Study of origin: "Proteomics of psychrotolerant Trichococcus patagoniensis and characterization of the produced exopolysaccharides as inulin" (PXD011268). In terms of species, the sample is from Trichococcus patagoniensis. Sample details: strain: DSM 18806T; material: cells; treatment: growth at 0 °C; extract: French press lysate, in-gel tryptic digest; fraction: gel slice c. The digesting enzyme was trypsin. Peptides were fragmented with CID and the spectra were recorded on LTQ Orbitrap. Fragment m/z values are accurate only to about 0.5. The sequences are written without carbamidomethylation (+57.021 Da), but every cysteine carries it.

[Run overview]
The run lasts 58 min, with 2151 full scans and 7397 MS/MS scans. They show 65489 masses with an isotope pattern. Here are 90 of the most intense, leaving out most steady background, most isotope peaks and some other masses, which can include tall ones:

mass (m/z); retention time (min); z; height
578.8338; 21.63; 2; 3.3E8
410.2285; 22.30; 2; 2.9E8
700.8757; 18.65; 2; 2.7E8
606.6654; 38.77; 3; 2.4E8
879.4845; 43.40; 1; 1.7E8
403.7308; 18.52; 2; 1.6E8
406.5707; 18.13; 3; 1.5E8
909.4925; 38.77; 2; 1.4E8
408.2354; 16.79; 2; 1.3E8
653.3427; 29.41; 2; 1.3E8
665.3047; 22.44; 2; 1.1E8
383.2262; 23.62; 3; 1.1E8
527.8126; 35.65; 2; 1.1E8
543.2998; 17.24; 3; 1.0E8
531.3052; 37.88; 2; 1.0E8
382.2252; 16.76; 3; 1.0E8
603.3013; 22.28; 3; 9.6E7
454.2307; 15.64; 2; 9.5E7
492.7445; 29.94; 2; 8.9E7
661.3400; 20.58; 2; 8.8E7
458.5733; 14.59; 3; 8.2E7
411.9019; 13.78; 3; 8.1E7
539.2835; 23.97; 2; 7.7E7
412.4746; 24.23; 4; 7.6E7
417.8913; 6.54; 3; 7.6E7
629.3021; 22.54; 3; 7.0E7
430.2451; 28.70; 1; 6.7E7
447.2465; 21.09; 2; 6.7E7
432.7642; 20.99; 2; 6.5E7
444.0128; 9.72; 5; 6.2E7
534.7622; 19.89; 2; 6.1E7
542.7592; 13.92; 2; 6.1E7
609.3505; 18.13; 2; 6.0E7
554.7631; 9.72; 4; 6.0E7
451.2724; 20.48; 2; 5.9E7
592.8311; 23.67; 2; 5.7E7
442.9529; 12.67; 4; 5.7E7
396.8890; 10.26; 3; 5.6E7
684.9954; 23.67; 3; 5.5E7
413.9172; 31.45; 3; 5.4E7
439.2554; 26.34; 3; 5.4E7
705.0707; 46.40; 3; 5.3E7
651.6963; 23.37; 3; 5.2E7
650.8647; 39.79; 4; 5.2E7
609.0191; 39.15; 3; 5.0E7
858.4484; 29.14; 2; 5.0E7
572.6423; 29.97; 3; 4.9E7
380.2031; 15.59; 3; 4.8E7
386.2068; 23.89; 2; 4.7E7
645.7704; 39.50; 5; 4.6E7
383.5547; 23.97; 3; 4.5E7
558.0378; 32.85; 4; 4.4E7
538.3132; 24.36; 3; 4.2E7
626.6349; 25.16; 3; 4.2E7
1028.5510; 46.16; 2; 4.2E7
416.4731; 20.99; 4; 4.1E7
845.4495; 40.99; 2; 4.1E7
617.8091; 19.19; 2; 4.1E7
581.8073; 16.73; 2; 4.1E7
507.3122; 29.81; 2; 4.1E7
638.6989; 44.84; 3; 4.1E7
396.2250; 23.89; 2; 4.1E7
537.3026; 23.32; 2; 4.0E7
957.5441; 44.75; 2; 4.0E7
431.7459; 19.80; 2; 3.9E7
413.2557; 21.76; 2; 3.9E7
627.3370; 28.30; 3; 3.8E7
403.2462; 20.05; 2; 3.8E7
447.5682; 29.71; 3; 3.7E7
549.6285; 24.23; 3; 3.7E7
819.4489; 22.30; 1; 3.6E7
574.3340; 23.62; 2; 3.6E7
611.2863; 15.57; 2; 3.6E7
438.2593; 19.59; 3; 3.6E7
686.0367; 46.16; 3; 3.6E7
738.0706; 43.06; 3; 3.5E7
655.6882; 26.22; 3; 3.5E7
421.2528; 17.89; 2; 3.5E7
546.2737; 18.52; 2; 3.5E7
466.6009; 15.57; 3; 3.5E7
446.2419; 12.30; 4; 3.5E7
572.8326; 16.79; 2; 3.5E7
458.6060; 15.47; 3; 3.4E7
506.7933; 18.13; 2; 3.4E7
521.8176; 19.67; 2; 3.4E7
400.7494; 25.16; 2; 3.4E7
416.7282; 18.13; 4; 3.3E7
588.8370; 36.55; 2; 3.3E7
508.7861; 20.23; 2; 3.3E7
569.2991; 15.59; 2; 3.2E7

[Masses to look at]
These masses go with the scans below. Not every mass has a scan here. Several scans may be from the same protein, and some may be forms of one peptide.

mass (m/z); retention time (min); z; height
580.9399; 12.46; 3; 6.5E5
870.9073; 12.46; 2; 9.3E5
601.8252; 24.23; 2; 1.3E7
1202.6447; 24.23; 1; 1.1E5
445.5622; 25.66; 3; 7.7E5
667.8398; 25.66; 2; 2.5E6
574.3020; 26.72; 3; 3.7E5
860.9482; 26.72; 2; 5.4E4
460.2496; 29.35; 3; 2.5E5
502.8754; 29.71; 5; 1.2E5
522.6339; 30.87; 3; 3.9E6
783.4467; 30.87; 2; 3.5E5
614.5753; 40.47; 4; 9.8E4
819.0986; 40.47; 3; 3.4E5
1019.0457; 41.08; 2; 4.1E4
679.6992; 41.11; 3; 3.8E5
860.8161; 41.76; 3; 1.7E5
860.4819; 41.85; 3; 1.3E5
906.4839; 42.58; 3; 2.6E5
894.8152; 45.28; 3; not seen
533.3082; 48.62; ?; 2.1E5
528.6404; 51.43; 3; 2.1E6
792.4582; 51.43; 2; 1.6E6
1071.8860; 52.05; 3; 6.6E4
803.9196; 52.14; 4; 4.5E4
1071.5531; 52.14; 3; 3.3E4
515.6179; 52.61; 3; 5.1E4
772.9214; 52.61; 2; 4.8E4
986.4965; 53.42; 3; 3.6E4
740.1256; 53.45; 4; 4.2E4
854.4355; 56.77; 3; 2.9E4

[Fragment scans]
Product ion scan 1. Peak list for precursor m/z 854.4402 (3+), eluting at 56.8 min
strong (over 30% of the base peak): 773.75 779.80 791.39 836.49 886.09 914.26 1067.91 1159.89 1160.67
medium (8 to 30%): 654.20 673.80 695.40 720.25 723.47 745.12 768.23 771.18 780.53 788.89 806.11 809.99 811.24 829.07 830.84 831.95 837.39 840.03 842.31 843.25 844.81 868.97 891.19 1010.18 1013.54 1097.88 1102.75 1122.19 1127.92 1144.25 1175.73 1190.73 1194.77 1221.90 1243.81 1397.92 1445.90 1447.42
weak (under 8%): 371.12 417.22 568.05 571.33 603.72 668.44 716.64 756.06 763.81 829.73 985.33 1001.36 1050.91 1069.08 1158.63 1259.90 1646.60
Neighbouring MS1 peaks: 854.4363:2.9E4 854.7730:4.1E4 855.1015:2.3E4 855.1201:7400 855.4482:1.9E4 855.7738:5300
Best candidate: EINADM[Oxidation]TIVLVTHDLM[Oxidation]AISSEVK
P(correct): 0.95
Runners-up: nothing close
From: Zinc transport system ATP-binding protein (C8U37_10215, A0A2T5IQ06)
Annotated peaks: y12^2+ or y18^3+ (673.80); y13^2+ (723.47); y21^3+ (773.75); y14^2+ (779.80); b7 (791.39); y15^2+ (829.73); y16^2+ (886.09); b9-H2O (985.33); y18^2+ (1010.18); b19^2+ (1050.91); y19^2+ (1067.91); b21^2+ (1158.63); y21^2+ (1159.89); y13 (1445.90)

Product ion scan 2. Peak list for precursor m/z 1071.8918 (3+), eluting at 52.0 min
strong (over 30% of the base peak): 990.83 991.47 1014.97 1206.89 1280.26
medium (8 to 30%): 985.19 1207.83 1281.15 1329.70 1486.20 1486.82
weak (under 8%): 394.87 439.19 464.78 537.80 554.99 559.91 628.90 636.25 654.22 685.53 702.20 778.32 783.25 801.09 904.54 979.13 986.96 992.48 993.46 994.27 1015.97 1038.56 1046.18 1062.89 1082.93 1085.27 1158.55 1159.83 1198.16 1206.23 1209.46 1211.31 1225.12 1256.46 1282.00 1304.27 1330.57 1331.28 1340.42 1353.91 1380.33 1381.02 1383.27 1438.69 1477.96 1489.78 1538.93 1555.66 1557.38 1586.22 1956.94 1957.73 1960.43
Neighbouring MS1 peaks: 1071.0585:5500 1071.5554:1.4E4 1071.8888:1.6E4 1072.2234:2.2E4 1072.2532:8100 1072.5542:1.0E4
Best candidate: VAAPDTVFPFGQAENIWLPNATDIENKVR via the M+1 peak
P(correct): 0.80
Runners-up: nothing close
From: Pyruvate dehydrogenase E1 component beta subunit (C8U37_101218, A0A2T5IRC7), if the peptide is right
Annotated peaks: b6 (554.99); y11^2+ (628.90); b7-H2O (636.25); b7 (654.22); y13^2+ (778.32); b8-H2O (783.25); b8 (801.09); b18^2+ (979.13); y26-H2O^3+ (985.19); y26^3+ (990.83); y27^3+ (1014.97); y28^3+ (1038.56); y21^2+ (1206.89); y11 (1256.46); y22^2+ (1280.26); y23^2+ (1329.70); y24^2+ (1380.33); y26^2+ (1486.20); y13 (1555.66); y28^2+ (1557.38); b18 (1956.94)

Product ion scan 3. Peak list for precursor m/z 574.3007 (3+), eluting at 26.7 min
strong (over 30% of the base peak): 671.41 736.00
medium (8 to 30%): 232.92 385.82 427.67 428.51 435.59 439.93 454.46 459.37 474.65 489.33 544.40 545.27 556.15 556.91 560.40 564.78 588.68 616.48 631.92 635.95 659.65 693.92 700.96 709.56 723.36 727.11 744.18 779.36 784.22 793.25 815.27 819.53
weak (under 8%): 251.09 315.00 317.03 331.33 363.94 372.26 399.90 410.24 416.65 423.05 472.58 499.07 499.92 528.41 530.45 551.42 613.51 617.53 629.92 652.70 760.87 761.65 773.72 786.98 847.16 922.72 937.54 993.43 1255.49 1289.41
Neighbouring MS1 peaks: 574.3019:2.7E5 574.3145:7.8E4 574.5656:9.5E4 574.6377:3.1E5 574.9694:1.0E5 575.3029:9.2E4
Best candidate: YSEADKVIAQAQLER
P(correct): 0.99
Runners-up: nothing close
From: Zinc transport system ATP-binding protein (C8U37_10215, A0A2T5IQ06)
Annotated peaks: b2-H2O (232.92); b2 (251.09); y10^3+ (385.82); a4 (423.05); b9^2+ (489.33); b10-H2O^2+ (544.40); y4 (545.27); b11^2+ (588.68); y5 (616.48); y5 13C (617.53); y11^2+ (635.95); b12^2+ (652.70); y12^2+ (671.41); b13^2+ (709.56); y13^2+ (736.00); y6 (744.18); b14^2+ (773.72); y14^2+ (779.36); b7 (793.25); y7 (815.27)

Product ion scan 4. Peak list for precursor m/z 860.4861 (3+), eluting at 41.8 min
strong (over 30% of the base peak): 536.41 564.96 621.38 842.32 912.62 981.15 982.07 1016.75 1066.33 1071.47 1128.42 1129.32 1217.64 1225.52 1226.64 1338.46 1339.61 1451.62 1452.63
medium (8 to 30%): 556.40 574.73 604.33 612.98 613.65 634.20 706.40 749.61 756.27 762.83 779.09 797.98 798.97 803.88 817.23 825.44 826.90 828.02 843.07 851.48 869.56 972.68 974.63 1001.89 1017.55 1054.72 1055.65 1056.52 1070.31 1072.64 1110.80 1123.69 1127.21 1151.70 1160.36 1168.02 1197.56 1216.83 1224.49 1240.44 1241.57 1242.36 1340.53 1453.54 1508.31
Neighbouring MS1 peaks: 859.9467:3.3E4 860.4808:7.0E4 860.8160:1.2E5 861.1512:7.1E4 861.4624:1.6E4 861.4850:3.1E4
Best candidate: VSFDVAHGEILGIIGPNGGGKSTLLK
P(correct): 0.99
Runners-up: nothing close
From: Zinc transport system ATP-binding protein (C8U37_10215, A0A2T5IQ06)
Annotated peaks: y11^2+ (536.41); y12^2+ (564.96); y13^2+ (621.38); y15^2+ (706.40); y23^3+ (749.61); b7 (756.27); y16^2+ (762.83); b16^2+ (803.88); b17-H2O^2+ (851.48); y19^2+ (912.62); y20^2+ (981.15); y21^2+ (1016.75); y22^2+ (1066.33); y11 (1071.47); y11 13C (1072.64); y23^2+ (1123.69); y12 (1128.42); y12 13C (1129.32); b24-H2O^2+ (1151.70); b24^2+ (1160.36); y24^2+ or a12 (1197.56); b25^2+ (1217.64); b12 (1225.52); b12 13C (1226.64); y25^2+ (1240.44); y13 (1241.57); b13 (1338.46); b14 (1451.62); b14 13C (1452.63)

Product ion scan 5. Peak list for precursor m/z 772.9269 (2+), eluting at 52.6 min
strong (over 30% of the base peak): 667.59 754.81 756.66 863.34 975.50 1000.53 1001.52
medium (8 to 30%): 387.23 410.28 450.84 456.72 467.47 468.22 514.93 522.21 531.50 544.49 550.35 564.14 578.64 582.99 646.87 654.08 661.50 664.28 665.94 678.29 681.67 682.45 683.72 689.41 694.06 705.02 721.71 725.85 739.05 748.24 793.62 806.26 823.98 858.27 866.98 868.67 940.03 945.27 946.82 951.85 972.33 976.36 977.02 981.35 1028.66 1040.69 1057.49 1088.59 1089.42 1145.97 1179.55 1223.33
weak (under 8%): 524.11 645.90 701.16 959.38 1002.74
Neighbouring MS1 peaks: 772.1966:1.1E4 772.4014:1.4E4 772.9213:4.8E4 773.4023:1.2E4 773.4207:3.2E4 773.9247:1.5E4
Best candidate: VGELGLIGEIIEM[Oxidation]R
P(correct): 0.99
Runners-up: nothing close
From: V-type ATP synthase alpha chain (atpA, A0A2T5IRF4)
Annotated peaks: y4 (564.14); b7-H2O (664.28); b7 (682.45); y6 (806.26); y7 (863.34); y8-NH3 (959.38); b10 (981.35); y9 (1089.42)

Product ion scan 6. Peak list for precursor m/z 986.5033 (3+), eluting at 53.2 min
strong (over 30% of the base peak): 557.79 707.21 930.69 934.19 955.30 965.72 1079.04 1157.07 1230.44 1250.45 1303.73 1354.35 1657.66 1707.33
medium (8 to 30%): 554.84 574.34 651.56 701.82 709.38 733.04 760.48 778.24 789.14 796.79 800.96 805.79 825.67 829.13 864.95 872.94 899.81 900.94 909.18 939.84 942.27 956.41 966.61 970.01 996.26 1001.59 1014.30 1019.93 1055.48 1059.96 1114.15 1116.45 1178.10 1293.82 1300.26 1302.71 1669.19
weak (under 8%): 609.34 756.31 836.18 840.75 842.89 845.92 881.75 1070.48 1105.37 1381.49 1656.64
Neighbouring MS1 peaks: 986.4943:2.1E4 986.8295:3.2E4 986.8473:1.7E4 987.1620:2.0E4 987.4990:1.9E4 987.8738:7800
Best candidate: VAAPDTVFPFGQAENIWLPNATDIENK
P(correct): 0.90
Runners-up: nothing close
From: Pyruvate dehydrogenase E1 component beta subunit (C8U37_101218, A0A2T5IRC7)
Annotated peaks: y10^2+ (557.79); b13^2+ (651.56); y12^2+ or b14-H2O^2+ (707.21); y14^2+ or b16^2+ (829.13); b18-H2O^2+ (970.01); y9 (1001.59); y19^2+ (1079.04); b12 (1230.44); y14 (1656.64); b16 (1657.66)

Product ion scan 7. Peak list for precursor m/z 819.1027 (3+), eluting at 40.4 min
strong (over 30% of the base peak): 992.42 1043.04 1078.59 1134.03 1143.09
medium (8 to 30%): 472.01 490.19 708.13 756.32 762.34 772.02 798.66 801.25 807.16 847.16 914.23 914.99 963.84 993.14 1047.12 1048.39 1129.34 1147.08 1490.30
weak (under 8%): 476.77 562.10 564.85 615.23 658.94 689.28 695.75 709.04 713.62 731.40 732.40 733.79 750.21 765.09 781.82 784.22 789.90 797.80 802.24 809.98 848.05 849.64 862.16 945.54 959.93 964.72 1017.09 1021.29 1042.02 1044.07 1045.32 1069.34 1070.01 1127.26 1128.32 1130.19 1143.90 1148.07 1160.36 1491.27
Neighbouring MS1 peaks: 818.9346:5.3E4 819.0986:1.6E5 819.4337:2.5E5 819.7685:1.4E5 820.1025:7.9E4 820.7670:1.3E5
Best candidate: AVEATGVDAILSVTPYYNKTSQK
P(correct): 0.99
Runners-up: nothing close
From: 4-hydroxy-tetrahydrodipicolinate synthase (dapA, A0A2T5IHH5)
Annotated peaks: b5 (472.01); y12^2+ (708.13); y13^2+ (765.09); y16^2+ (914.23); y17^2+ (963.84); y18^2+ (992.42); y19^2+ (1043.04); y20^2+ (1078.59); y21-H2O^2+ (1134.03); y21^2+ (1143.09)

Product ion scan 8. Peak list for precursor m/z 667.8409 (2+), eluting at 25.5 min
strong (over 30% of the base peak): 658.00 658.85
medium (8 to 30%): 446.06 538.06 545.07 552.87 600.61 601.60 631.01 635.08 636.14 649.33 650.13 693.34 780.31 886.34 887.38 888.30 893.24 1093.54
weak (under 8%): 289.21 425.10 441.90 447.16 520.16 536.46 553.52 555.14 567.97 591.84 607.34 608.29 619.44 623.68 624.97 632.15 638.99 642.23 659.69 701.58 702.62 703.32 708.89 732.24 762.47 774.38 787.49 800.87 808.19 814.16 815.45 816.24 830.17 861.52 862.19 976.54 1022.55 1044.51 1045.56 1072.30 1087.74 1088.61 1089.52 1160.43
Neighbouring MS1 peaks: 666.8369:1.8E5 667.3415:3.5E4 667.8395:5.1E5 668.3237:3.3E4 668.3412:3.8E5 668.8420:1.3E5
Best candidate: QIAELSGGEFQR
P(correct): 0.99
Runners-up: nothing close
From: Zinc transport system ATP-binding protein (C8U37_10215, A0A2T5IQ06)
Annotated peaks: b4-NH3 (425.10); b5-NH3 (538.06); b5 (555.14); y5 (636.14); b6 (642.23); precursor-H2O^2+ (658.85); y6 (693.34); y7 (780.31); y8 (893.24); y10 (1093.54); b11 (1160.43)

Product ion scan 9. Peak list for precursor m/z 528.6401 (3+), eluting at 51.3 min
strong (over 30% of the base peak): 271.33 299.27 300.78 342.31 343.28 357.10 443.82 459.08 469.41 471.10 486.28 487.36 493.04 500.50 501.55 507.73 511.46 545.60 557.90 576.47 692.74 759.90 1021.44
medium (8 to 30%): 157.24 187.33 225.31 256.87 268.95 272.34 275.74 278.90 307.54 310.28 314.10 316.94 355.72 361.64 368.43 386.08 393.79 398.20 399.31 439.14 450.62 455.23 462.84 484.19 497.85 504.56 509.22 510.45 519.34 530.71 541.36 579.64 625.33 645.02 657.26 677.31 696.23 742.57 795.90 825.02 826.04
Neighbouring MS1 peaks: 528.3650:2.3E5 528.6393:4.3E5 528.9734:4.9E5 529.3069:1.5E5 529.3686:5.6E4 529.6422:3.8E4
Best candidate: TVAPLDVETIIASVR
P(correct): 0.90
Runners-up: nothing close
From: Pyruvate dehydrogenase E1 component beta subunit (C8U37_101218, A0A2T5IRC7)
Annotated peaks: b10-H2O^2+ (511.46); y5 (545.60); y12^2+ (657.26); y13^2+ (692.74); b7 or b14-H2O^2+ (696.23)

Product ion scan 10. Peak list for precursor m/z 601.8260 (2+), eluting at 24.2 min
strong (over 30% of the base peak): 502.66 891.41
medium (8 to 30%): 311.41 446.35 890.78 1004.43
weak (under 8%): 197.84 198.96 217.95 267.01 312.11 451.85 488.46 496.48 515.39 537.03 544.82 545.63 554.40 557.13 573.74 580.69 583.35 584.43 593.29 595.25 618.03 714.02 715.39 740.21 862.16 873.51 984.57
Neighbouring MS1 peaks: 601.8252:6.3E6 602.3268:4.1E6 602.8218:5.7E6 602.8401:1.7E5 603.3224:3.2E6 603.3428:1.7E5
Best candidate: VVIPSNPYDAK
P(correct): 0.99
Runners-up: nothing close
From: Pyruvate dehydrogenase E1 component beta subunit (C8U37_101218, A0A2T5IRC7)
Annotated peaks: b2 (198.96); b3 (312.11); y8^2+ (446.35); y9^2+ (502.66); y8-H2O (873.51); y8 (891.41); y9 (1004.43)

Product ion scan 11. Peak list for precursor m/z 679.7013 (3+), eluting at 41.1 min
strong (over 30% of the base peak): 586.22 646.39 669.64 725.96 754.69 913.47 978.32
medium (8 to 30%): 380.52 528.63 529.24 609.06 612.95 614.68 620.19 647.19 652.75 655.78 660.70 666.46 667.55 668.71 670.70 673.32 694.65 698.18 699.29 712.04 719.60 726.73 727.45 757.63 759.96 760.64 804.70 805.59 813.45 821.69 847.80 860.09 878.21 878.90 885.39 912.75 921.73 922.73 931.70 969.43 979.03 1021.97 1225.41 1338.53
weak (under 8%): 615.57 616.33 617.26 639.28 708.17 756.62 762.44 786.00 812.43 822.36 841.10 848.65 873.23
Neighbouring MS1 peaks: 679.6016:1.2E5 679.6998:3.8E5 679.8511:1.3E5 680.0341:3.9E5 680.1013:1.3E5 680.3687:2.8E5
Compared with scan 4, the neutral mass is about 542.35 Da lighter. Shared peaks include that scan's b12 and b13. Moved by the same mass, divided by the ion's charge: that scan's y11 to 529.24 (y6 here), y12 to 586.22 (y7 here), y13 to 699.29 (y8 here), y25^2+ to 969.43 (y20^2+ here).
Best candidate: VSFDVAHGEILGIIGPNGGGK
P(correct): 0.90
Runners-up: nothing close
From: Zinc transport system ATP-binding protein (C8U37_10215, A0A2T5IQ06)
Annotated peaks: y6 (529.24); y7 (586.22); y13^2+ (612.95); b13^2+ (669.64); y8 (699.29); b15^2+ (754.69); y17-H2O^2+ (786.00); y9 (812.43); b8 (813.45); y20^2+ (969.43); b12 (1225.41); b13 (1338.53)

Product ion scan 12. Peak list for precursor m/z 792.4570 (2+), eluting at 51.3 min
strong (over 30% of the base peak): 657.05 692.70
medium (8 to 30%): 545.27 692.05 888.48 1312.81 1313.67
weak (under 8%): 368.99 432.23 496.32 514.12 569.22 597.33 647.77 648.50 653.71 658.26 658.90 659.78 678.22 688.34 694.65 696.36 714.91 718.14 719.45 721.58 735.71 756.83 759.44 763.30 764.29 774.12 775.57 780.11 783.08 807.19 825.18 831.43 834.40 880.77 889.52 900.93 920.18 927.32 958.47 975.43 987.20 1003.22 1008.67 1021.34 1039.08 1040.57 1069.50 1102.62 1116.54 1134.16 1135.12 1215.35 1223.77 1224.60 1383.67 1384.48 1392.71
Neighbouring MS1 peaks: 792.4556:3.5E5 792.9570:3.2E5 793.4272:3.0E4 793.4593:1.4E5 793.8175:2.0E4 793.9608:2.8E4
The same neutral mass as scan 9, at another charge and at about the same time. The peaks in common include that scan's y5, y12^2+ and y13^2+.
Best candidate: TVAPLDVETIIASVR
P(correct): 0.99
Runners-up: nothing close
From: Pyruvate dehydrogenase E1 component beta subunit (C8U37_101218, A0A2T5IRC7)
Annotated peaks: y4 (432.23); y5 (545.27); a6 (569.22); b6 (597.33); y12^2+ (657.05); y13^2+ (692.70); b7 (696.36); y7 (759.44); y8 (888.48); y8 13C (889.52); y10 (1102.62); b12 (1223.77); y12 (1312.81); y12 13C (1313.67); y13 (1383.67); y13 13C (1384.48)

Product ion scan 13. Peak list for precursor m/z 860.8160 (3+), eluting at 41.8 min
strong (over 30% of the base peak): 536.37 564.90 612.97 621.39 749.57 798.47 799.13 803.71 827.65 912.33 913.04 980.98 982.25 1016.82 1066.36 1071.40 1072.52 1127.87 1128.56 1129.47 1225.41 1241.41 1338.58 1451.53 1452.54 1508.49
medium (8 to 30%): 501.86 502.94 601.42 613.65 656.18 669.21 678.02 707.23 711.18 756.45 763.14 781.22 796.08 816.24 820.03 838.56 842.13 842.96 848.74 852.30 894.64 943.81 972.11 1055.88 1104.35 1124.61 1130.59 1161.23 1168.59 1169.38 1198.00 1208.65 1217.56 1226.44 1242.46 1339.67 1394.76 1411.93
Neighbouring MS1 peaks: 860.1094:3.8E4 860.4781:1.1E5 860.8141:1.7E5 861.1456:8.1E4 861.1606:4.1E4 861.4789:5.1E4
Best candidate: VSFDVAHGEILGIIGPNGGGKSTLLK via the M+1 peak
P(correct): 0.30
Runners-up: VSFDVAHGEILGIIGPN[Deamidated]GGGKSTLLK (0.05)
The 1 Da shift has two readings: isotope or deamidation.
From: Zinc transport system ATP-binding protein (C8U37_10215, A0A2T5IQ06), if the peptide is right
Annotated peaks for the first candidate: y11^2+ (536.37); y12^2+ (564.90); y13^2+ (621.39); y14^2+ or y21^3+ (678.02); y22^3+ (711.18); y23^3+ (749.57); y16^2+ (763.14); y24^3+ (798.47); b16^2+ (803.71); y25^3+ (827.65); y19^2+ (912.33); y20-H2O^2+ (972.11); y20^2+ (980.98); y21^2+ (1016.82); y22^2+ (1066.36); y11 (1071.40); y11 13C (1072.52); b23^2+ (1104.35); y12 (1128.56); y12 13C (1129.47); b11 (1168.59); b25^2+ (1217.56); b12 (1225.41); b12 13C (1226.44); y13 (1241.41); y13 13C (1242.46); b13 (1338.58); b13 13C (1339.67); b14 (1451.53); b14 13C (1452.54); b15 (1508.49)

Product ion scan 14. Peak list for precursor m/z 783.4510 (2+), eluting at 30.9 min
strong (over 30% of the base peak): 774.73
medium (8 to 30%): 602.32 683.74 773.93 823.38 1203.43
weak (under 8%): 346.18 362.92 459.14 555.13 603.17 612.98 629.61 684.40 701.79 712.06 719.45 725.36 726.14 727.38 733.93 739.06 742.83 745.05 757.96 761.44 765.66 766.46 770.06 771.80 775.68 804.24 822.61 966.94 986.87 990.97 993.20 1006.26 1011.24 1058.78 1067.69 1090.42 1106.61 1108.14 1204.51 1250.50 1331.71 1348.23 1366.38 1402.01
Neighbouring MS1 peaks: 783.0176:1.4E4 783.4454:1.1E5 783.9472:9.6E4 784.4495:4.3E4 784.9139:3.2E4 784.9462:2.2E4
Best candidate: QAYPLGLGHAVLQAK
P(correct): 0.99
Runners-up: nothing close
From: UTP--glucose-1-phosphate uridylyltransferase (C8U37_10254, A0A2T5IQ49)
Annotated peaks: b3 (362.92); y12^2+ or a6 (602.32); b6-NH3 (612.98); y13^2+ (683.74); precursor-H2O^2+ (774.73); y8 (823.38); b11-NH3 (1090.42); y12 or b12-NH3 (1203.43)

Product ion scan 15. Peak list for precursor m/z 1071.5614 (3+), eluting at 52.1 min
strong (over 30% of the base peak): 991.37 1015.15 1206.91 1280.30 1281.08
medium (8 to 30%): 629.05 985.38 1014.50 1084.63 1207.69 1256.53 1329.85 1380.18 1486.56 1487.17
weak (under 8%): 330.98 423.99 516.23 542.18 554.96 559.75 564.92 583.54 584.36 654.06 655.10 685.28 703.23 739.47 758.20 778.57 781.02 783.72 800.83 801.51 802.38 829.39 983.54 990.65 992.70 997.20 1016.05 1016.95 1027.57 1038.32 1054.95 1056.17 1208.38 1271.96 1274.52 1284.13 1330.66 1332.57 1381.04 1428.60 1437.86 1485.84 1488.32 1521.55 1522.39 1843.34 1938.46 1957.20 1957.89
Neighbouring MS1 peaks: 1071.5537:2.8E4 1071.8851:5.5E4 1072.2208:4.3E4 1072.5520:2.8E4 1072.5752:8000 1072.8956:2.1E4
Against scan 6, this peptide measures about 255.17 Da heavier. Shifted by that mass, divided by the ion's charge: scan 6's y9 to 1256.53 (y11 here), y10^2+ to 685.28 (y12^2+ here), y19^2+ to 1206.91 (y21^2+ here).
Best candidate: VAAPDTVFPFGQAENIWLPNATDIENKVR
P(correct): 0.99
Runners-up: nothing close
From: Pyruvate dehydrogenase E1 component beta subunit (C8U37_101218, A0A2T5IRC7)
Annotated peaks: y4 (516.23); y11^2+ (629.05); y12^2+ (685.28); y13^2+ (778.57); b8 (801.51); b8 13C (802.38); b16^2+ (829.39); y26-H2O^3+ (985.38); y26^3+ (991.37); y27^3+ (1015.15); y21^2+ (1206.91); y11 (1256.53); y22^2+ (1280.30); y23^2+ (1329.85); y24^2+ (1380.18); y25^2+ (1437.86); y26^2+ (1486.56); b18 (1957.20)

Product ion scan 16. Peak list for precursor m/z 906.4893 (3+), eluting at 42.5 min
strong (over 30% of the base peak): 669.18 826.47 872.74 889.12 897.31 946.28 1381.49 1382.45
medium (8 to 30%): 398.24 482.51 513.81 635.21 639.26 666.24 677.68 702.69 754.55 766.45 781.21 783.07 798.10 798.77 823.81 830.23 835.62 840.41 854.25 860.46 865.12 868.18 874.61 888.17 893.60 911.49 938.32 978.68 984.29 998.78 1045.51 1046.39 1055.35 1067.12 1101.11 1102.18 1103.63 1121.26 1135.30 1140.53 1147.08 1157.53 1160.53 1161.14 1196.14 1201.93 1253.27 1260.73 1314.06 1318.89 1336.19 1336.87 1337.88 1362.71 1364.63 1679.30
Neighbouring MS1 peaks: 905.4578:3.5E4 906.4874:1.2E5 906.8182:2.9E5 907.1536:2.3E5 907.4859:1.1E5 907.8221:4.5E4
Best candidate: no reliable match

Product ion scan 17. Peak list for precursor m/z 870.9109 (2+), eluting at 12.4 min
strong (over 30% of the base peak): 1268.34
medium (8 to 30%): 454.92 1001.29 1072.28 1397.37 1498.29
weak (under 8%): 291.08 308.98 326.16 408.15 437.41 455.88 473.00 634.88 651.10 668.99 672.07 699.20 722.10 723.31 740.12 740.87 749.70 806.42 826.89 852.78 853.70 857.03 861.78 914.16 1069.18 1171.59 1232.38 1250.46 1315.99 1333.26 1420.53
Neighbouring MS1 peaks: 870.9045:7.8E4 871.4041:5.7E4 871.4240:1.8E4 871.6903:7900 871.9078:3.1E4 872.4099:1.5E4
Best candidate: NQTEPVASGGQYTSSSK
P(correct): 0.99
Runners-up: nothing close
From: ATP phosphoribosyltransferase regulatory subunit (C8U37_12037, A0A2T5IDA1)
Annotated peaks: b4-H2O (454.92); b4 (473.00); y13^2+ (634.88); b6-H2O (651.10); b6 (668.99); y6 (672.07); b7-H2O (722.10); b7-NH3 (723.31); b7 (740.12); y15^2+ (749.70); y8 (857.03); precursor-H2O^2+ (861.78); y9 (914.16); y10 (1001.29); b11 (1069.18); y11 (1072.28); b12 (1232.38); y13-H2O (1250.46); y13 (1268.34); b13 (1333.26); y14 (1397.37); y15 (1498.29)

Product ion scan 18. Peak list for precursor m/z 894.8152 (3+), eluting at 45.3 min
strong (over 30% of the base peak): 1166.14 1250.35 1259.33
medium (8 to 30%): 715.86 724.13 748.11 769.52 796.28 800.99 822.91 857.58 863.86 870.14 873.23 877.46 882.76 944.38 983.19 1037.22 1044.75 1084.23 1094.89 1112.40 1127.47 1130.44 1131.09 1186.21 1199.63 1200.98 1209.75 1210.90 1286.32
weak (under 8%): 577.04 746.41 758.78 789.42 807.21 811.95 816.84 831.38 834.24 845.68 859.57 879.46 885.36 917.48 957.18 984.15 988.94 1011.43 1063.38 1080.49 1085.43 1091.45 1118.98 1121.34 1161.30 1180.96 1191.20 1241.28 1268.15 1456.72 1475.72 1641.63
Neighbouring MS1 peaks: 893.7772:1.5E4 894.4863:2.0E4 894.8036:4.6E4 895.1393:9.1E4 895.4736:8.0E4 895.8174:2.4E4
Best candidate: LKEYIIALGKELSGETAAAETAASVM[Oxidation]
P(correct): 0.90
Runners-up: nothing close
From: UTP--glucose-1-phosphate uridylyltransferase (C8U37_10254, A0A2T5IQ49)
Annotated peaks: y7 (724.13); b14^2+ (758.78); b15^2+ (822.91); b7 (831.38); y18^2+ (870.14); y19-H2O^2+ (917.48); b8 or b18^2+ (944.38); b20^2+ (1044.75); b22^2+ (1131.09); b23^2+ (1166.14); b24-H2O^2+ or b24-NH3^2+ (1200.98); b24^2+ (1209.75); b25-H2O^2+ (1250.35); b25^2+ (1259.33)

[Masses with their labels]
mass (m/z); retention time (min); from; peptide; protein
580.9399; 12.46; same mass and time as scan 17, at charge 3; NQTEPVASGGQYTSSSK; ATP phosphoribosyltransferase regulatory subunit (A0A2T5IDA1)
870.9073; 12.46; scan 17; NQTEPVASGGQYTSSSK; ATP phosphoribosyltransferase regulatory subunit (A0A2T5IDA1)
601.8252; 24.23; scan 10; VVIPSNPYDAK; Pyruvate dehydrogenase E1 component beta subunit (A0A2T5IRC7)
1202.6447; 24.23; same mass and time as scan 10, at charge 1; VVIPSNPYDAK; Pyruvate dehydrogenase E1 component beta subunit (A0A2T5IRC7)
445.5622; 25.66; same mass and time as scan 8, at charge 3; QIAELSGGEFQR; Zinc transport system ATP-binding protein (A0A2T5IQ06)
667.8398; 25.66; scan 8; QIAELSGGEFQR; Zinc transport system ATP-binding protein (A0A2T5IQ06)
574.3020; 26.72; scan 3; YSEADKVIAQAQLER; Zinc transport system ATP-binding protein (A0A2T5IQ06)
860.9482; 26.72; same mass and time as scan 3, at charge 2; YSEADKVIAQAQLER; Zinc transport system ATP-binding protein (A0A2T5IQ06)
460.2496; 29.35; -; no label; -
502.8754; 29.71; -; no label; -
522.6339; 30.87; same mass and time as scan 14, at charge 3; QAYPLGLGHAVLQAK; UTP--glucose-1-phosphate uridylyltransferase (A0A2T5IQ49)
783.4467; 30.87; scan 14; QAYPLGLGHAVLQAK; UTP--glucose-1-phosphate uridylyltransferase (A0A2T5IQ49)
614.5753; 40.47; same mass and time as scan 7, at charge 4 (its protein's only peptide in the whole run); AVEATGVDAILSVTPYYNKTSQK; dapA (rests on one peptide)
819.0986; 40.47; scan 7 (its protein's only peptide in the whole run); AVEATGVDAILSVTPYYNKTSQK; dapA (rests on one peptide)
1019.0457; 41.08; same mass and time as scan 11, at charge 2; VSFDVAHGEILGIIGPNGGGK; Zinc transport system ATP-binding protein (A0A2T5IQ06)
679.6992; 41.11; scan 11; VSFDVAHGEILGIIGPNGGGK; Zinc transport system ATP-binding protein (A0A2T5IQ06)
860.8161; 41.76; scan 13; VSFDVAHGEILGIIGPNGGGKSTLLK via the M+1 peak (only a guess); Zinc transport system ATP-binding protein (A0A2T5IQ06), if the peptide is right
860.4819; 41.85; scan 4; VSFDVAHGEILGIIGPNGGGKSTLLK; Zinc transport system ATP-binding protein (A0A2T5IQ06)
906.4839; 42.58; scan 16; no label; -
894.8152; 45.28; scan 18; LKEYIIALGKELSGETAAAETAASVM[Oxidation]; UTP--glucose-1-phosphate uridylyltransferase (A0A2T5IQ49)
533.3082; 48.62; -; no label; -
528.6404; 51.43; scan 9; TVAPLDVETIIASVR; Pyruvate dehydrogenase E1 component beta subunit (A0A2T5IRC7)
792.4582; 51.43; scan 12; TVAPLDVETIIASVR; Pyruvate dehydrogenase E1 component beta subunit (A0A2T5IRC7)
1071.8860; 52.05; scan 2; VAAPDTVFPFGQAENIWLPNATDIENKVR via the M+1 peak (uncertain); Pyruvate dehydrogenase E1 component beta subunit (A0A2T5IRC7), if the peptide is right
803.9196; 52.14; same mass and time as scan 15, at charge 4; VAAPDTVFPFGQAENIWLPNATDIENKVR; Pyruvate dehydrogenase E1 component beta subunit (A0A2T5IRC7)
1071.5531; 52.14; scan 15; VAAPDTVFPFGQAENIWLPNATDIENKVR; Pyruvate dehydrogenase E1 component beta subunit (A0A2T5IRC7)
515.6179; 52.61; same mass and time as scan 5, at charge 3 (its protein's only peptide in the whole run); VGELGLIGEIIEM[Oxidation]R; atpA (rests on one peptide)
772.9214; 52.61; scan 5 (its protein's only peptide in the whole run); VGELGLIGEIIEM[Oxidation]R; atpA (rests on one peptide)
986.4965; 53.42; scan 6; VAAPDTVFPFGQAENIWLPNATDIENK; Pyruvate dehydrogenase E1 component beta subunit (A0A2T5IRC7)
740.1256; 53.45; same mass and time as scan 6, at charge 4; VAAPDTVFPFGQAENIWLPNATDIENK; Pyruvate dehydrogenase E1 component beta subunit (A0A2T5IRC7)
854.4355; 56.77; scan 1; EINADM[Oxidation]TIVLVTHDLM[Oxidation]AISSEVK; Zinc transport system ATP-binding protein (A0A2T5IQ06)

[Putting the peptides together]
- Scans 1, 3, 4, 8 and 11: 5 peptides of Zinc transport system ATP-binding protein (C8U37_10215, A0A2T5IQ06). These scans cover residues 24-49, 112-126, 136-147 and 184-206 of its 257 residues. Scan 13 may belong here too.
- Scans 6, 9, 10, 12 and 15: 4 peptides of Pyruvate dehydrogenase E1 component beta subunit (C8U37_101218, A0A2T5IRC7). These scans cover residues 145-155, 238-252 and 292-320 of its 325 residues. Scan 2 may belong here too.
- Scans 14 and 18: 2 peptides of UTP--glucose-1-phosphate uridylyltransferase (C8U37_10254, A0A2T5IQ49). These scans cover residues 103-117 and 279-304 of its 304 residues.